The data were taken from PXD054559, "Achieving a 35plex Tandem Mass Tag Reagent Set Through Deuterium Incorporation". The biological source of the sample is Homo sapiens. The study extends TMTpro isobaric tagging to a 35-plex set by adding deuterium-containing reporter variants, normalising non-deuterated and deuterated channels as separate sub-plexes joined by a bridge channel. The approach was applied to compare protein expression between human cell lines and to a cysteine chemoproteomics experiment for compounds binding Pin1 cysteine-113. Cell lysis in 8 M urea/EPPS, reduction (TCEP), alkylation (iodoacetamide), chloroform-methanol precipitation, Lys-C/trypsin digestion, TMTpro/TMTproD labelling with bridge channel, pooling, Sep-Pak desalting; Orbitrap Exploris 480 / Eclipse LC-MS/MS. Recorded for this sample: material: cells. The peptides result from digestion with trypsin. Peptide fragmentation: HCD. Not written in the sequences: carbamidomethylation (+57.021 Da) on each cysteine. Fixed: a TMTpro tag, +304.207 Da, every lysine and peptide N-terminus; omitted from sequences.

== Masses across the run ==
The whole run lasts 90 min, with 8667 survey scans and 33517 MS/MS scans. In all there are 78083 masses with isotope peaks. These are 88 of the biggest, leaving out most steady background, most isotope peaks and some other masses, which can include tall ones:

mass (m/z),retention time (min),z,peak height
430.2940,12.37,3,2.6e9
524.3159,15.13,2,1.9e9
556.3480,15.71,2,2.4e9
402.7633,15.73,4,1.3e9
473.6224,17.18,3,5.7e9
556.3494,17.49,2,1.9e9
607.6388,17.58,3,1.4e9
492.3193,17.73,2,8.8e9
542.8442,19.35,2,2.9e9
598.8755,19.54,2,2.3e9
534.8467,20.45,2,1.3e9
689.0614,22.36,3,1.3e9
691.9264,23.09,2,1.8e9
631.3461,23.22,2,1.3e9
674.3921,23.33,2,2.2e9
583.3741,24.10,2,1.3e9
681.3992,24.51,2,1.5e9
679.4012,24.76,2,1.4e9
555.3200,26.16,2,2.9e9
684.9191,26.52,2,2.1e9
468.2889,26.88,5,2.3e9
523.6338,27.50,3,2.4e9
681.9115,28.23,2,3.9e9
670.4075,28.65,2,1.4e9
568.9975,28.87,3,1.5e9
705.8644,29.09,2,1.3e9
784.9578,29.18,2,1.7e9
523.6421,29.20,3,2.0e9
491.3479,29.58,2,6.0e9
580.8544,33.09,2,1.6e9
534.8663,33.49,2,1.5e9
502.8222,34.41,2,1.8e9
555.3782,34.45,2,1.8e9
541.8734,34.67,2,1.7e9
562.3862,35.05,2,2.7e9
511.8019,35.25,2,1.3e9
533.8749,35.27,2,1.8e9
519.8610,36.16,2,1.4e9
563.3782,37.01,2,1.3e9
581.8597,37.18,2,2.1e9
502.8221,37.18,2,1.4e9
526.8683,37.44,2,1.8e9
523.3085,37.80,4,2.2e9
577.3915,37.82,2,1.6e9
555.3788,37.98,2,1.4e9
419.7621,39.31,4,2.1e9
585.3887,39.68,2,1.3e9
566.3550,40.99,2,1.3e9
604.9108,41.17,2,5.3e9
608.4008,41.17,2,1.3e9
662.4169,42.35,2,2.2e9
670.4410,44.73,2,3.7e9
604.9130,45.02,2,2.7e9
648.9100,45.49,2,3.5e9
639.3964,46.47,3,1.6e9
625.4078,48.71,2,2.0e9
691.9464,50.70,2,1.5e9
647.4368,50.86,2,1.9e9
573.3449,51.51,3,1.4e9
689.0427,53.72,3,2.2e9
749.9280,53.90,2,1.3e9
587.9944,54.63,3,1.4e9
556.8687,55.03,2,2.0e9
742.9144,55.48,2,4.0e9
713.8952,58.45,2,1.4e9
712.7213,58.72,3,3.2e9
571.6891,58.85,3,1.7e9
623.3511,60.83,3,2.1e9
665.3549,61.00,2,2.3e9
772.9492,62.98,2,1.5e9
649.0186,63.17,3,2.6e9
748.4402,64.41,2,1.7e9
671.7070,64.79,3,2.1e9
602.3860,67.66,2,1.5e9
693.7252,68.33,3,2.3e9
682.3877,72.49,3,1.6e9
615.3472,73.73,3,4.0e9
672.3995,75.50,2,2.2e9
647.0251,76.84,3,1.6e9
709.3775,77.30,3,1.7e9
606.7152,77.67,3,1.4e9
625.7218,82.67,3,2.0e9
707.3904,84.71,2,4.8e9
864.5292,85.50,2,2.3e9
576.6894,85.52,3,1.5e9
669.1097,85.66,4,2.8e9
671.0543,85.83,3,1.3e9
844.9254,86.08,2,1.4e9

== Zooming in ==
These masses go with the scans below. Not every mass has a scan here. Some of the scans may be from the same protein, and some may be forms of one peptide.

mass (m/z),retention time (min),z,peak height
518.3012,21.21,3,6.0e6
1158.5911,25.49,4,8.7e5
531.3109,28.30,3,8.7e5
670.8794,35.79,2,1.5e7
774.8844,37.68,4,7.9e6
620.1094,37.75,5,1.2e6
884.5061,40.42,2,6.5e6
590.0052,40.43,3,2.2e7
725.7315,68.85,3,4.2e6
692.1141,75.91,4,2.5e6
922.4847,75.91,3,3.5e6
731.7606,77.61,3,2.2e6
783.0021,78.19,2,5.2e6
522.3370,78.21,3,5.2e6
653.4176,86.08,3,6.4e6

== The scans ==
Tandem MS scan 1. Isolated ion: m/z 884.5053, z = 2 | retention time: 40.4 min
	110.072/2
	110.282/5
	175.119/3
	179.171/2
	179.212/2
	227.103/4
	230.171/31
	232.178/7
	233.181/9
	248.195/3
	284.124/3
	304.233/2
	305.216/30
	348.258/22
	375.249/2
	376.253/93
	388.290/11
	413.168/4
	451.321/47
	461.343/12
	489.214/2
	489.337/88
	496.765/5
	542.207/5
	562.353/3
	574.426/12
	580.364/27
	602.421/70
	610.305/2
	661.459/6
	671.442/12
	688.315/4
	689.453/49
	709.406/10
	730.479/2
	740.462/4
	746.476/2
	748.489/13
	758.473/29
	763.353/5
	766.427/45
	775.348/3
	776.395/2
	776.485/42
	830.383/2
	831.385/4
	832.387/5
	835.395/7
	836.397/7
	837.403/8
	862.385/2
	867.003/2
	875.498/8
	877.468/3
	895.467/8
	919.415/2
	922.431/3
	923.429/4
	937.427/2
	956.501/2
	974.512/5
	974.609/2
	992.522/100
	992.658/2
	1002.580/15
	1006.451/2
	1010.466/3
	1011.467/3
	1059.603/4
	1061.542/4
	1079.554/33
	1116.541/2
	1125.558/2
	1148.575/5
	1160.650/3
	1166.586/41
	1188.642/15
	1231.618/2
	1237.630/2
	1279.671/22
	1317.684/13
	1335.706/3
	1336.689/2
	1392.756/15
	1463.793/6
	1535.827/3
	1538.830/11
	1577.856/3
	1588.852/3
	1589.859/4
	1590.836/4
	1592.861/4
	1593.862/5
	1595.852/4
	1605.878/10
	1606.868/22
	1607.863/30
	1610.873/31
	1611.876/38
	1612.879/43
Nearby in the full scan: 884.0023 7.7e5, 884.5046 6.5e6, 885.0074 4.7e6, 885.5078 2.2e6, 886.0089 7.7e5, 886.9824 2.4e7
Explained peaks: 992.522 is y6 | 376.253 is b1 | 489.337 is b2 | 602.421 is b3 | 689.453 is b4 | 451.321 is y1 | 766.427 is y4 | 776.485 is b5 | 1166.586 is y8 | 1079.554 is y7 | 305.216 is intact tag | 758.473 is b5-H2O | 580.364 is y2 | 348.258 is a1 | 1279.671 is y9 | 1002.580 is b7 | 1188.642 is b9 | 1392.756 is y10 | 1317.684 is b10 | 748.489 is a5 | 461.343 is a2 | 574.426 is a3 | 671.442 is b4-H2O | 709.406 is y3 | 895.467 is y5 | 875.498 is prec-H2O²⁺ | 661.459 is a4 | 1148.575 is y8-H2O | 542.207 is int PEGEE | 974.512 is y6-H2O | 496.765 is y6²⁺ | 1059.603 is b8 | 1061.542 is y7-H2O | 413.168 is int PEGE | 227.103 is int PE | 284.124 is int PEG | 562.353 is y2-H2O | 1160.650 is a9
Possible identities:
- ALLSSPEGEEK (prob. 99%)
From: E3 ubiquitin-protein ligase MYCBP2 (MYCBP2, O75592)

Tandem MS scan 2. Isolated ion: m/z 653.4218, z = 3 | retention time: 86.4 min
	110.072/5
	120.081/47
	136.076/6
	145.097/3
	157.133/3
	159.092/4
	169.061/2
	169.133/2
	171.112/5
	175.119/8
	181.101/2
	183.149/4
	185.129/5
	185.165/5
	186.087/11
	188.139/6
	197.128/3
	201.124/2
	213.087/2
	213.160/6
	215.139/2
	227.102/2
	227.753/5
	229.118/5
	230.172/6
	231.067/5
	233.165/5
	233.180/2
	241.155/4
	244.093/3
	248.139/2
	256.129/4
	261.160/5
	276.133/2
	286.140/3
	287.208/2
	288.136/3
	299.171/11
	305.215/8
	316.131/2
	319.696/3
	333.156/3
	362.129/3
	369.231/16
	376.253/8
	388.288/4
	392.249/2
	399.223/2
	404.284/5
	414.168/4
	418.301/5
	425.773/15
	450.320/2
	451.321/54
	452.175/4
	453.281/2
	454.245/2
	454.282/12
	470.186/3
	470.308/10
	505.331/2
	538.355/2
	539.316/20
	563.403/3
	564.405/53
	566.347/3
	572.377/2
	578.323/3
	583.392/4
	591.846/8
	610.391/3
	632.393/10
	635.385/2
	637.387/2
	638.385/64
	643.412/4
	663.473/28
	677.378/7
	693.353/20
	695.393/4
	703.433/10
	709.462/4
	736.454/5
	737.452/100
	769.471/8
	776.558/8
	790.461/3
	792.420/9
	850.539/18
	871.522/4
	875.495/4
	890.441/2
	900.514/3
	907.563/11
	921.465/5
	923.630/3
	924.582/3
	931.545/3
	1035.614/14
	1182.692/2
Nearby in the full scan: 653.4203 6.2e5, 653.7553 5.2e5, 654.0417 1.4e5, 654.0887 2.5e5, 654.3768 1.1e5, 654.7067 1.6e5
Explained peaks: 737.452 is b4 | 638.385 is b3 | 451.321 is y1 | 564.405 is y2 | 120.081 is F immonium | 663.473 is y3 | 539.316 is b2 | 850.539 is b5 | 1035.614 is b7 | 186.087 is int GQ | 299.171 is int LGQ | 907.563 is b6 | 776.558 is y4 | 376.253 is b1 | 305.215 is intact tag | 136.076 is Y immonium | 213.160 is int VL | 171.112 is int LG | 261.160 is int FL | 185.165 is int VL-CO | 233.165 is int FL-CO | 709.462 is a4 | 610.391 is a3 | 923.630 is y5 | 333.156 is int GQF | 276.133 is int QF | 1182.692 is b8 | 248.139 is int QF-CO
Possible identities:
- AYVVLGQFLVLK (prob. 90%)
From: Barrier-to-autointegration factor (BANF1, O75531)

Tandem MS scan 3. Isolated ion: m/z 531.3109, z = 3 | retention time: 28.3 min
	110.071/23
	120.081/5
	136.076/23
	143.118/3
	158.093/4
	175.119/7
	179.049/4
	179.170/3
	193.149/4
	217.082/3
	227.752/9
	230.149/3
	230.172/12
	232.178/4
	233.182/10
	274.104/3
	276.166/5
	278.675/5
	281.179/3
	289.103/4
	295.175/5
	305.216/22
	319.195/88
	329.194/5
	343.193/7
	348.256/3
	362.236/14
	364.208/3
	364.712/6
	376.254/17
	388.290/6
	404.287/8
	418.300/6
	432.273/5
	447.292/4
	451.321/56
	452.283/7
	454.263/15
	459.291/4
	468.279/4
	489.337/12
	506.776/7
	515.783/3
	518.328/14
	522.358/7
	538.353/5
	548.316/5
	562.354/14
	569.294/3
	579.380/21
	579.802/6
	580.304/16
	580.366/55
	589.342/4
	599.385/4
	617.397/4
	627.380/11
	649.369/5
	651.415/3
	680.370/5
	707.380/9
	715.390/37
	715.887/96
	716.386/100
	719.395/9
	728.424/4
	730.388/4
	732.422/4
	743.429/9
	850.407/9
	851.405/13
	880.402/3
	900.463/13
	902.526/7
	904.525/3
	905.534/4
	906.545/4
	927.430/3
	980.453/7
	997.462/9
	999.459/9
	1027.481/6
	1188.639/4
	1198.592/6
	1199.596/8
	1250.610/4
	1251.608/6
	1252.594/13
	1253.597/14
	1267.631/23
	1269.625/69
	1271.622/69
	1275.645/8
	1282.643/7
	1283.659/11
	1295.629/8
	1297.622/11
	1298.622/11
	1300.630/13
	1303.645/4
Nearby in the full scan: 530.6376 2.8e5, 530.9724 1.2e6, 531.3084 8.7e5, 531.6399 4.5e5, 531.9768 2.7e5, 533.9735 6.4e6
Explained peaks: 451.321 is y1 | 305.216 is intact tag | 579.380 is y3 | 562.354 is y3-NH3 | 362.236 is b1 | 627.380 is b4 | 522.358 is y2 | 728.424 is b5 | 599.385 is a4 | 459.291 is b2
Possible identities:
- GPPATDGLGAK (prob. 90%)
From: Zinc finger and BTB domain-containing protein 47 (ZBTB47, Q9UFB7)

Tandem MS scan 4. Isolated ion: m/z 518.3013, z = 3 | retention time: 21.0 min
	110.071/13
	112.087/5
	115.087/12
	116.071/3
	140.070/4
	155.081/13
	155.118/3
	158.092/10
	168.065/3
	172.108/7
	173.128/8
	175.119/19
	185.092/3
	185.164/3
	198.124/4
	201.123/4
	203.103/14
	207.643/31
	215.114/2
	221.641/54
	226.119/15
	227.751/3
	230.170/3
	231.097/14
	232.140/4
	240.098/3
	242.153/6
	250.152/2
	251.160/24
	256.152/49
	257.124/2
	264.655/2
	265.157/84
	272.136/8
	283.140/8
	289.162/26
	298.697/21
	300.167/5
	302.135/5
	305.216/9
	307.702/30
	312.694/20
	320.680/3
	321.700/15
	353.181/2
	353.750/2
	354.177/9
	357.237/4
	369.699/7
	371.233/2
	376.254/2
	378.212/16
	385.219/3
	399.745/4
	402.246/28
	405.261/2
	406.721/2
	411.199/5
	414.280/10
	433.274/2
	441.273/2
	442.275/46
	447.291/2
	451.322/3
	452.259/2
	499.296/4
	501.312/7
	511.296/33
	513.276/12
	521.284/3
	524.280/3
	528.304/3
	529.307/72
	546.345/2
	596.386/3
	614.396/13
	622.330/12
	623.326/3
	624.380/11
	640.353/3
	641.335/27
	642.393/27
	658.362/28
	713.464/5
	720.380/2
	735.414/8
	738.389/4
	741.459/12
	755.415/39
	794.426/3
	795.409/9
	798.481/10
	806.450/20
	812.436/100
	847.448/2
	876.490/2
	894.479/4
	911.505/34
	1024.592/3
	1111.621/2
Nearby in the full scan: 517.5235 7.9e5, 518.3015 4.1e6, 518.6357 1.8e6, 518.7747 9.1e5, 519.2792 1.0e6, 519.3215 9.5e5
Explained peaks: 812.436 is y8 | 265.157 is b2²⁺ | 529.307 is b2 | 221.641 is b1²⁺ | 256.152 is b2-H2O²⁺ | 442.275 is b1 | 755.415 is y7 | 911.505 is y9 | 511.296 is b2-H2O | 402.246 is y4 | 658.362 is y6 | 642.393 is b3 | 641.335 is y6-NH3 | 289.162 is y3 | 312.694 is b3-H2O²⁺ | 175.119 is y1 | 378.212 is y7²⁺ | 226.119 is int PQ | 321.700 is b3²⁺ | 110.071 is H immonium | 155.081 is int GP | 614.396 is a3 | 741.459 is b4 | 513.276 is y5-NH3 | 624.380 is b3-H2O | 414.280 is a1 | 158.092 is y1-NH3 | 798.481 is b5 | 305.216 is intact tag | 795.409 is y8-NH3 | 354.177 is int PQQ | 173.128 is int SL-CO | 272.136 is y3-NH3 | 283.140 is int GPQ | 501.312 is a2 | 369.699 is y7-NH3²⁺ | 713.464 is a4 | 411.199 is int GPQQ | 112.087 is R-NH3 immonium | 894.479 is y9-NH3 | 198.124 is int PQ-CO | 399.745 is b5²⁺ | 738.389 is y7-NH3 | 232.140 is y2 | 201.123 is int SL | 1024.592 is y10 | 385.219 is y4-NH3 | 524.280 is int PQQLG | 1111.621 is y11 | 371.233 is b4²⁺ | 257.124 is int QQ | 215.114 is y2-NH3 | 406.721 is y8²⁺
Possible identities:
- HSLVGPQQLGGR (prob. 99%)
From: SH3KBP1-binding protein 1 (SHKBP1, Q8TBC3)

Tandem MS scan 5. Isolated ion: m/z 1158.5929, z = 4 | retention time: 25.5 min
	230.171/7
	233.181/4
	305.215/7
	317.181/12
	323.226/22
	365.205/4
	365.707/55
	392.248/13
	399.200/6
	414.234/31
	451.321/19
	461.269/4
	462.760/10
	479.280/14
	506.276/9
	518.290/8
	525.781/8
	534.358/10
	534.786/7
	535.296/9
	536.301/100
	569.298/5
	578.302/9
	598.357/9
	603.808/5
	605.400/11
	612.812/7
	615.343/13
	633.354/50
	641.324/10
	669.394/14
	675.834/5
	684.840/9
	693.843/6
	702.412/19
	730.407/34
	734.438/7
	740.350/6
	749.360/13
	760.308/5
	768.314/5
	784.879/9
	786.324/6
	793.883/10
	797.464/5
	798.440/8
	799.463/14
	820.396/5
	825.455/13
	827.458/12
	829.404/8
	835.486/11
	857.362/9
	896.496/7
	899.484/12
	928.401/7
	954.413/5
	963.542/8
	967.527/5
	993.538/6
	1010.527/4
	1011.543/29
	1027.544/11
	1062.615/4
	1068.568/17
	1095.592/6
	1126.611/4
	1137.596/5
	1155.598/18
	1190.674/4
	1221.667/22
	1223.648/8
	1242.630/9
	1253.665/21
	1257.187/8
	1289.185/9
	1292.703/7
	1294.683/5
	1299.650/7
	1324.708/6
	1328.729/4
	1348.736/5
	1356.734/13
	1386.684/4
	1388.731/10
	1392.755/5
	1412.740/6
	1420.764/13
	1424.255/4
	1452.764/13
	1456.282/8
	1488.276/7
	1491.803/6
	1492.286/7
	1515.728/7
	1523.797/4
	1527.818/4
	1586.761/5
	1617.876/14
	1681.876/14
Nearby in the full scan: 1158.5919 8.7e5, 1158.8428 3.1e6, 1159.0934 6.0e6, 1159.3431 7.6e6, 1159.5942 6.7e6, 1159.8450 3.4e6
Explained peaks: -
Possible identities: no confident match

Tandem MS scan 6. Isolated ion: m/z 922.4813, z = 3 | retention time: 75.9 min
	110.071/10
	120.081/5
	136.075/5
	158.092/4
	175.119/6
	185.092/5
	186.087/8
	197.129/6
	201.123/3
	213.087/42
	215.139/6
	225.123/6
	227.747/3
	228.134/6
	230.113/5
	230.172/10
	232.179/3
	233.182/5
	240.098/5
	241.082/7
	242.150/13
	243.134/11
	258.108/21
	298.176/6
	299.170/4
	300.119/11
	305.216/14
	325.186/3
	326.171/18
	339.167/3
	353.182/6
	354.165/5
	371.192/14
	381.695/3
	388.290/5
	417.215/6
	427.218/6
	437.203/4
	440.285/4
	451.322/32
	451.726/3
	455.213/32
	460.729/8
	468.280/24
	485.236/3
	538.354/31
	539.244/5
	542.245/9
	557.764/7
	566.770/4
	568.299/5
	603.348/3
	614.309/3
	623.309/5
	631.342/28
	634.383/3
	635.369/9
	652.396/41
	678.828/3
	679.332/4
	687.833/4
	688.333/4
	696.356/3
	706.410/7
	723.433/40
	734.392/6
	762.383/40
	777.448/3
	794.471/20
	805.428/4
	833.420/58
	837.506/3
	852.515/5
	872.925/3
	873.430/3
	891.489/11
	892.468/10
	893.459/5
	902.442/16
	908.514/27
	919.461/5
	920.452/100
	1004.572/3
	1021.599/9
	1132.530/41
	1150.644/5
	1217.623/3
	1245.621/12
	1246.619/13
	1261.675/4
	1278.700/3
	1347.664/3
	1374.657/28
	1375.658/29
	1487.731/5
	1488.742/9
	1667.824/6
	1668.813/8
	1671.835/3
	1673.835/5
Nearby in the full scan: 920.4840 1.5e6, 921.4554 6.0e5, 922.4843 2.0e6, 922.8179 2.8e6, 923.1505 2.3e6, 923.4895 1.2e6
Explained peaks: 920.452 is b5 | 833.420 is b4 | 213.087 is int PD | 1132.530 is b7 | 652.396 is y3 | 723.433 is y4 | 762.383 is b3 | 455.213 is int PDLE | 451.322 is y1 | 538.354 is y2 | 1375.658 is b9 M+1 | 1374.657 is b9 | 631.342 is b2 | 908.514 is y6 | 468.280 is b1 | 258.108 is int QE | 794.471 is y5 | 326.171 is int PDL | 902.442 is b5-H2O | 371.192 is int EIQ | 305.216 is intact tag | 242.150 is int IQ | 1246.619 is b8 M+1 | 1245.621 is b8 | 243.134 is int LE | 300.119 is int SPD | 891.489 is y6-NH3 | 1021.599 is y7 | 635.369 is y3-NH3 | 1488.742 is b10 M+1 | 186.087 is int NA | 706.410 is y4-NH3 | 225.123 is int LE-H2O | 215.139 is int LE-CO | 353.182 is int EIQ-H2O | 734.392 is a3 | 228.134 is int IN | 1150.644 is y8 | 1487.731 is b10 | 185.092 is int SP | 230.113 is int QE-CO | 240.098 is int QE-H2O | 136.075 is Y immonium | 568.299 is int PDLEI | 440.285 is a1 | 1261.675 is y9-NH3 | 299.170 is int INA | 805.428 is a4 | 158.092 is int NA-CO | 1004.572 is y7-NH3 | 1278.700 is y9 | 777.448 is y5-NH3 | 603.348 is a2 | 634.383 is y3-H2O | 696.356 is int PDLEIQ | 1217.623 is a8 | 485.236 is int QEIN
Possible identities:
- YYMASPDLEIQEINAANSK (prob. 99%)
From: [Pyruvate dehydrogenase (acetyl-transferring)] kinase isozyme 2, mitochondrial (PDK2, Q15119)

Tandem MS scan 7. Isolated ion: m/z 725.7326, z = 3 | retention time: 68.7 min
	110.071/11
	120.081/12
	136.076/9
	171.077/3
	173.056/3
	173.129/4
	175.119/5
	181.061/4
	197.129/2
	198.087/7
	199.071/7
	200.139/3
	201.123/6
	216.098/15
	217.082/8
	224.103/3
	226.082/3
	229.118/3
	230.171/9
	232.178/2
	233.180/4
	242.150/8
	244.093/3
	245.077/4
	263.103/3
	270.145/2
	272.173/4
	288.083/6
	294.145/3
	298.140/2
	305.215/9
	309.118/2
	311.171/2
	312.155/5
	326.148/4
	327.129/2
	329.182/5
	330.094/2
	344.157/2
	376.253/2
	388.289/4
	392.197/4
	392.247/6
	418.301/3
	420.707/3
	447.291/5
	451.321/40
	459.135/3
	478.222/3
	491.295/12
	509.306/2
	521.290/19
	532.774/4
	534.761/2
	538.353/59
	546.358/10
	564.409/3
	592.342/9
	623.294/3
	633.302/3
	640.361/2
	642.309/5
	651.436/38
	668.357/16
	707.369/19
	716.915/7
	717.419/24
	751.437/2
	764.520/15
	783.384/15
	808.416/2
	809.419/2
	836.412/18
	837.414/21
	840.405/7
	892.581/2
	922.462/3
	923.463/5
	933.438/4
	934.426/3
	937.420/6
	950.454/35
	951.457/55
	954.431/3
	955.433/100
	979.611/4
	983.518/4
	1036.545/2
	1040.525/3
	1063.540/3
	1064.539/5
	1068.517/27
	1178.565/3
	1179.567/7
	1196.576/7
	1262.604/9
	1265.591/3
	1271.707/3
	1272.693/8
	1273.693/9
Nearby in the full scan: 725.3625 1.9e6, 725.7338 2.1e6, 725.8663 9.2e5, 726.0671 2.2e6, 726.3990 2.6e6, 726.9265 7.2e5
Explained peaks: 955.433 is b6 | 538.353 is y2 | 451.321 is y1 | 651.436 is y3 | 1068.517 is b7 | 521.290 is b2 | 668.357 is b3 | 216.098 is int QS | 783.384 is b4 | 764.520 is y4 | 120.081 is F immonium | 305.215 is intact tag | 242.150 is int LQ | 1196.576 is b8 | 198.087 is int QS-H2O | 840.405 is b5 | 288.083 is int DGD | 937.420 is b6-H2O | 201.123 is int LS | 392.247 is b1 | 329.182 is int LQS | 979.611 is y6 | 173.129 is int LS-CO | 326.148 is int QSQ-H2O | 1265.591 is b9-H2O | 1178.565 is b8-H2O | 229.118 is int DL | 173.056 is int DG | 1040.525 is a7 | 263.103 is int FD | 311.171 is int LQS-H2O | 640.361 is a3 | 892.581 is y5 | 344.157 is int QSQ
Possible identities:
- SEFDGDLQSQLLSK (prob. 99%)
From: E3 ubiquitin-protein ligase MYCBP2 (MYCBP2, O75592)

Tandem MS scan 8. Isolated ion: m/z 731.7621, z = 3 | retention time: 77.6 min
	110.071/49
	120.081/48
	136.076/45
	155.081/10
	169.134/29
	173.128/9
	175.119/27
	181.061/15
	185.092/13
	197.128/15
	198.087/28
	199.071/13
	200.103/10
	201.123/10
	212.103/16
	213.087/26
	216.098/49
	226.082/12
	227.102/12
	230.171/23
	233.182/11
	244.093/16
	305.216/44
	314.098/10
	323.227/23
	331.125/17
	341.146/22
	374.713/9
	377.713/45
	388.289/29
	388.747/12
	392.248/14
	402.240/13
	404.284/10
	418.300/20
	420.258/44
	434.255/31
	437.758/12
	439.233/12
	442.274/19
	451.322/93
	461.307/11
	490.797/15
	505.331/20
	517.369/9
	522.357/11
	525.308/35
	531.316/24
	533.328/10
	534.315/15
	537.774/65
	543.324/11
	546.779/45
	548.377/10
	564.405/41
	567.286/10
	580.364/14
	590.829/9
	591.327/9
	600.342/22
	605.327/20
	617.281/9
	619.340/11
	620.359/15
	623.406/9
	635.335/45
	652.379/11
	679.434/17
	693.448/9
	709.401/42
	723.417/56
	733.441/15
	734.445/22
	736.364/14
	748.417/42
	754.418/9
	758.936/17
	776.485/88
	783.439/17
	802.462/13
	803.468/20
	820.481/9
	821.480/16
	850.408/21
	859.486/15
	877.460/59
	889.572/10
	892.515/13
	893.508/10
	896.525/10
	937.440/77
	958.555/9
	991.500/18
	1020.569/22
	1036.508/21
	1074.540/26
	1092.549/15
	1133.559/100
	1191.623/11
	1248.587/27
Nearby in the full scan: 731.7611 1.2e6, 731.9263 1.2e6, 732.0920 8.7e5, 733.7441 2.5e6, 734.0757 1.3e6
Explained peaks: 451.322 is y1 | 776.485 is y4 | 877.460 is b5 | 635.335 is b3 | 305.216 is intact tag | 748.417 is b4 | 564.405 is y2 | 1074.540 is b7-H2O | 991.500 is b6 | 679.434 is y3 | 1092.549 is b7 | 392.248 is b1 | 892.515 is y13-H2O²⁺ | 388.747 is y4²⁺ | 1191.623 is b8 | 889.572 is y5
Possible identities:
- SENLENTVIIPDIK (prob. 99%)
From: E3 ubiquitin-protein ligase MYCBP2 (MYCBP2, O75592)

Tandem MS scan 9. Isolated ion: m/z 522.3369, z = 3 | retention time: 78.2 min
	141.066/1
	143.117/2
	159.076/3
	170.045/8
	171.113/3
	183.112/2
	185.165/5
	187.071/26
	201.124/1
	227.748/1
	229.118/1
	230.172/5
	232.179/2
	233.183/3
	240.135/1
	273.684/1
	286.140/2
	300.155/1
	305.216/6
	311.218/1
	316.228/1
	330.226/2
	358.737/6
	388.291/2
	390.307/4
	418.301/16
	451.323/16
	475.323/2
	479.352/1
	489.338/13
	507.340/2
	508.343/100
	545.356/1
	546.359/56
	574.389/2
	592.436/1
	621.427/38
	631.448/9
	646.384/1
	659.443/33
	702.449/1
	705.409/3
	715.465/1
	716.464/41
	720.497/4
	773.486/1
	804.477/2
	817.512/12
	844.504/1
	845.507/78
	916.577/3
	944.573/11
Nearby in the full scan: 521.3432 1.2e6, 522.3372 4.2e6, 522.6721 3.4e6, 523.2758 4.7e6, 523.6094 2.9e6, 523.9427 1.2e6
Explained peaks: 508.343 is y2 | 845.507 is b6 | 546.359 is b3 | 716.464 is b5 | 621.427 is y3 | 659.443 is b4 | 187.071 is int GE | 451.323 is y1 | 418.301 is b1 | 489.338 is b2 | 817.512 is a6 | 944.573 is b7 | 631.448 is a4 | 305.216 is intact tag | 390.307 is a1 | 720.497 is y4 | 171.113 is int GI | 159.076 is int GE-CO | 916.577 is a7 | 143.117 is int GI-CO | 286.140 is int GEV | 201.124 is int EV-CO | 311.218 is y3²⁺ | 300.155 is int IGE | 229.118 is int EV
Possible identities:
- LAGIGEVLGK (prob. 99%)
From: Barrier-to-autointegration factor (BANF1, O75531)

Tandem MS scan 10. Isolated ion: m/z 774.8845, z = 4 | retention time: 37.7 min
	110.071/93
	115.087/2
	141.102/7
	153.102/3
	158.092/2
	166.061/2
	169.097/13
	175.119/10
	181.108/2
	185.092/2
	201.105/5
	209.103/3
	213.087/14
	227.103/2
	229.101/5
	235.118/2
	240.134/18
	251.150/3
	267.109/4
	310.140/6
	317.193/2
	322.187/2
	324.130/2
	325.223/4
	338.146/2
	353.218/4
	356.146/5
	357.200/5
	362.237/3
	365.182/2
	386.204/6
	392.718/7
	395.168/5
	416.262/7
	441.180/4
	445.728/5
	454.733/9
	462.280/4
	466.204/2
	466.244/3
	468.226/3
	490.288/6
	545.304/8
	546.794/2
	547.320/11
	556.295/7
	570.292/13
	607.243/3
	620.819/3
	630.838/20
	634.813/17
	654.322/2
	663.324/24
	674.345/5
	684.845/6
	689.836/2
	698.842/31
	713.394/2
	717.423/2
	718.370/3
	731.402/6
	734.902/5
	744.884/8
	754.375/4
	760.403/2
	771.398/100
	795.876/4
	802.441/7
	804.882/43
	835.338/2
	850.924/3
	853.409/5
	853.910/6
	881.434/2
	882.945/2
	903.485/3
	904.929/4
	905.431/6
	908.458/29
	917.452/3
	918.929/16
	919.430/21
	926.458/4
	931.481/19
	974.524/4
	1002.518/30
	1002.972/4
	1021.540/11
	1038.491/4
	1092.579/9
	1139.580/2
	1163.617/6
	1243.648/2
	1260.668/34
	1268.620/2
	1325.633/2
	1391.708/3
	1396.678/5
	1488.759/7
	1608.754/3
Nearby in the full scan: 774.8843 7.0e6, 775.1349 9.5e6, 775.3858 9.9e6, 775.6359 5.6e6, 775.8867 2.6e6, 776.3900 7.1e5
Explained peaks: 771.398 is y7 | 110.071 is H immonium | 804.882 is b14²⁺ | 1260.668 is y12 | 698.842 is b12²⁺ | 1002.518 is b8 | 908.458 is y8 | 663.324 is b11²⁺ | 919.430 is b16²⁺ M+1 | 630.838 is y12²⁺ | 931.481 is b7 | 240.134 is int PAA | 634.813 is b10²⁺ | 918.929 is b16²⁺ | 213.087 is int PD | 169.097 is int AP | 570.292 is b9²⁺ | 547.320 is b3 | 1021.540 is y9 | 175.119 is y1 | 1092.579 is y10 | 454.733 is y8²⁺ | 545.304 is y5 | 744.884 is y14²⁺ | 802.441 is b6 | 1488.759 is y14 | 141.102 is int AP-CO | 416.262 is y4 | 310.140 is int PDP | 853.910 is b15²⁺ M+1 | 1163.617 is y11 | 731.402 is b5 | 386.204 is y7²⁺ | 395.168 is int AHEG | 1396.678 is b12 | 853.409 is b15²⁺ | 201.105 is int PM-CO | 674.345 is y6 | 229.101 is int PM | 356.146 is int PEE | 445.728 is y8-H2O²⁺ | 795.876 is b14-H2O²⁺ | 353.218 is int PAAL | 441.180 is int PDPM | 1038.491 is b19²⁺ | 974.524 is a8 | 267.109 is int HE | 1002.972 is b18²⁺ | 754.375 is y7-NH3 | 251.150 is int LH | 903.485 is a7 | 209.103 is int AH | 850.924 is y16²⁺ | 468.226 is int PMPAA | 1391.708 is y13 | 1608.754 is b14 | 362.237 is b1 | 338.146 is int EAH | 324.130 is int HEG | 317.193 is y3 | 713.394 is b5-H2O | 181.108 is int AH-CO | 227.103 is int PE | 1139.580 is b9 | 185.092 is int PS | 158.092 is y1-NH3 | 546.794 is y10²⁺ | 1268.620 is b10 | 689.836 is b12-H2O²⁺ | 235.118 is int HP | 654.322 is b11-H2O²⁺ | 322.187 is int ALH | 1243.648 is y12-NH3 | 1325.633 is b11
Possible identities:
- GQGPSAEAHEGAPDPMPAALHPEEVAAR (prob. 99%)
From: Ribonucleoprotein PTB-binding 2 (RAVER2, Q9HCJ3)

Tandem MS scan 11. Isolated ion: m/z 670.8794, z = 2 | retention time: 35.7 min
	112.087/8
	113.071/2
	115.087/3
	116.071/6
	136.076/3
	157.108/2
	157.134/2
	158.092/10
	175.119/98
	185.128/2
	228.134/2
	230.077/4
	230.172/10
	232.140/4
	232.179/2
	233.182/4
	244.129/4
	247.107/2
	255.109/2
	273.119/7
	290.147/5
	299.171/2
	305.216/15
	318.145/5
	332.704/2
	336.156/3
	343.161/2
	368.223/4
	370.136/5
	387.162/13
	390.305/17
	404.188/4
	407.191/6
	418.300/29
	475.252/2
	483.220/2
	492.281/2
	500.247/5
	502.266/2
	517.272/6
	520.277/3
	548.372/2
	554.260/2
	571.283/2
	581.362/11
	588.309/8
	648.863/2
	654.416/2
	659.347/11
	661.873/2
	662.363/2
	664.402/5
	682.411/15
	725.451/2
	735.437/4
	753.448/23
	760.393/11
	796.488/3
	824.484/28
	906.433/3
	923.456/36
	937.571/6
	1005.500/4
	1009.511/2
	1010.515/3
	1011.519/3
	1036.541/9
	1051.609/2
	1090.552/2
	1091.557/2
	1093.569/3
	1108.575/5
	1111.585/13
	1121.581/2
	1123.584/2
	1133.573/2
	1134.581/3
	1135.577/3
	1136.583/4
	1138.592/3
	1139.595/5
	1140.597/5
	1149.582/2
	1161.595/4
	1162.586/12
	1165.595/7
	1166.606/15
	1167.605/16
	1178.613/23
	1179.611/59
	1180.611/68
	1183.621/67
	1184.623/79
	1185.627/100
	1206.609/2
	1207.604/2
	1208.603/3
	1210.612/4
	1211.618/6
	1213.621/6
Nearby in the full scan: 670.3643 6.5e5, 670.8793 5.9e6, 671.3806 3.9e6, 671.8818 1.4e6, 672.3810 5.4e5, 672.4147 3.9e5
Explained peaks: 175.119 is y1 | 923.456 is y8 | 418.300 is b1 | 824.484 is b5 | 753.448 is b4 | 390.305 is a1 | 305.216 is intact tag | 682.411 is b3 | 387.162 is y3-NH3 | 659.347 is y6 | 760.393 is y7 | 581.362 is b2 | 158.092 is y1-NH3 | 588.309 is y5 | 112.087 is R-NH3 immonium | 273.119 is y2-NH3 | 517.272 is y4 | 937.571 is b6 | 407.191 is int YTAA | 500.247 is y4-NH3 | 664.402 is b3-H2O | 318.145 is int YTA-H2O | 290.147 is y2 | 244.129 is int TAA | 404.188 is y3 | 735.437 is b4-H2O | 136.076 is Y immonium | 906.433 is y8-NH3 | 336.156 is int YTA | 796.488 is a5 | 725.451 is a4 | 343.161 is int LND | 571.283 is y5-NH3 | 157.108 is y1-H2O | 662.363 is prec-NH3²⁺ | 654.416 is a3 | 1051.609 is b7 | 661.873 is prec-H2O²⁺ | 299.171 is int ALN
Possible identities:
- IYTAALNDR (prob. 99%)
From: E3 ubiquitin-protein ligase MYCBP2 (MYCBP2, O75592)

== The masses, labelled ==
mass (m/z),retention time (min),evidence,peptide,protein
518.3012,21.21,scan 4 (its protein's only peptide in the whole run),HSLVGPQQLGGR,SHKBP1 (rests on one peptide)
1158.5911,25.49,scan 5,no label,-
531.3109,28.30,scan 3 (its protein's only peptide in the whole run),GPPATDGLGAK,ZBTB47 (rests on one peptide)
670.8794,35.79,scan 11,IYTAALNDR,MYCBP2
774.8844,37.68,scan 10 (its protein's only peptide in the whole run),GQGPSAEAHEGAPDPMPAALHPEEVAAR,RAVER2 (rests on one peptide)
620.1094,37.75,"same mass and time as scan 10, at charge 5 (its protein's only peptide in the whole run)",GQGPSAEAHEGAPDPMPAALHPEEVAAR,RAVER2 (rests on one peptide)
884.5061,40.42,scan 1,ALLSSPEGEEK,MYCBP2
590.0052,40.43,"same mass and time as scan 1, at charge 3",ALLSSPEGEEK,MYCBP2
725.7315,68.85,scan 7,SEFDGDLQSQLLSK,MYCBP2
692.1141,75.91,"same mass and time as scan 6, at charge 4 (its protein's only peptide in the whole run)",YYMASPDLEIQEINAANSK,PDK2 (rests on one peptide)
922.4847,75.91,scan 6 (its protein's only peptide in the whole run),YYMASPDLEIQEINAANSK,PDK2 (rests on one peptide)
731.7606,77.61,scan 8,SENLENTVIIPDIK,MYCBP2
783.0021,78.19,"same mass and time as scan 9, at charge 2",LAGIGEVLGK,BANF1
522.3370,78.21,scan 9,LAGIGEVLGK,BANF1
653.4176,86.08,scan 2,AYVVLGQFLVLK,BANF1

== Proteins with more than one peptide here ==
- Scans 1, 7, 8 and 11: 4 peptides of E3 ubiquitin-protein ligase MYCBP2 (MYCBP2, O75592). These scans cover residues 80-88, 127-140, 1885-1898 and 3928-3938 of its 4678 residues.
- Scans 2 and 9: 2 peptides of Barrier-to-autointegration factor (BANF1, O75531). These scans cover residues 23-32 and 42-53 of its 89 residues.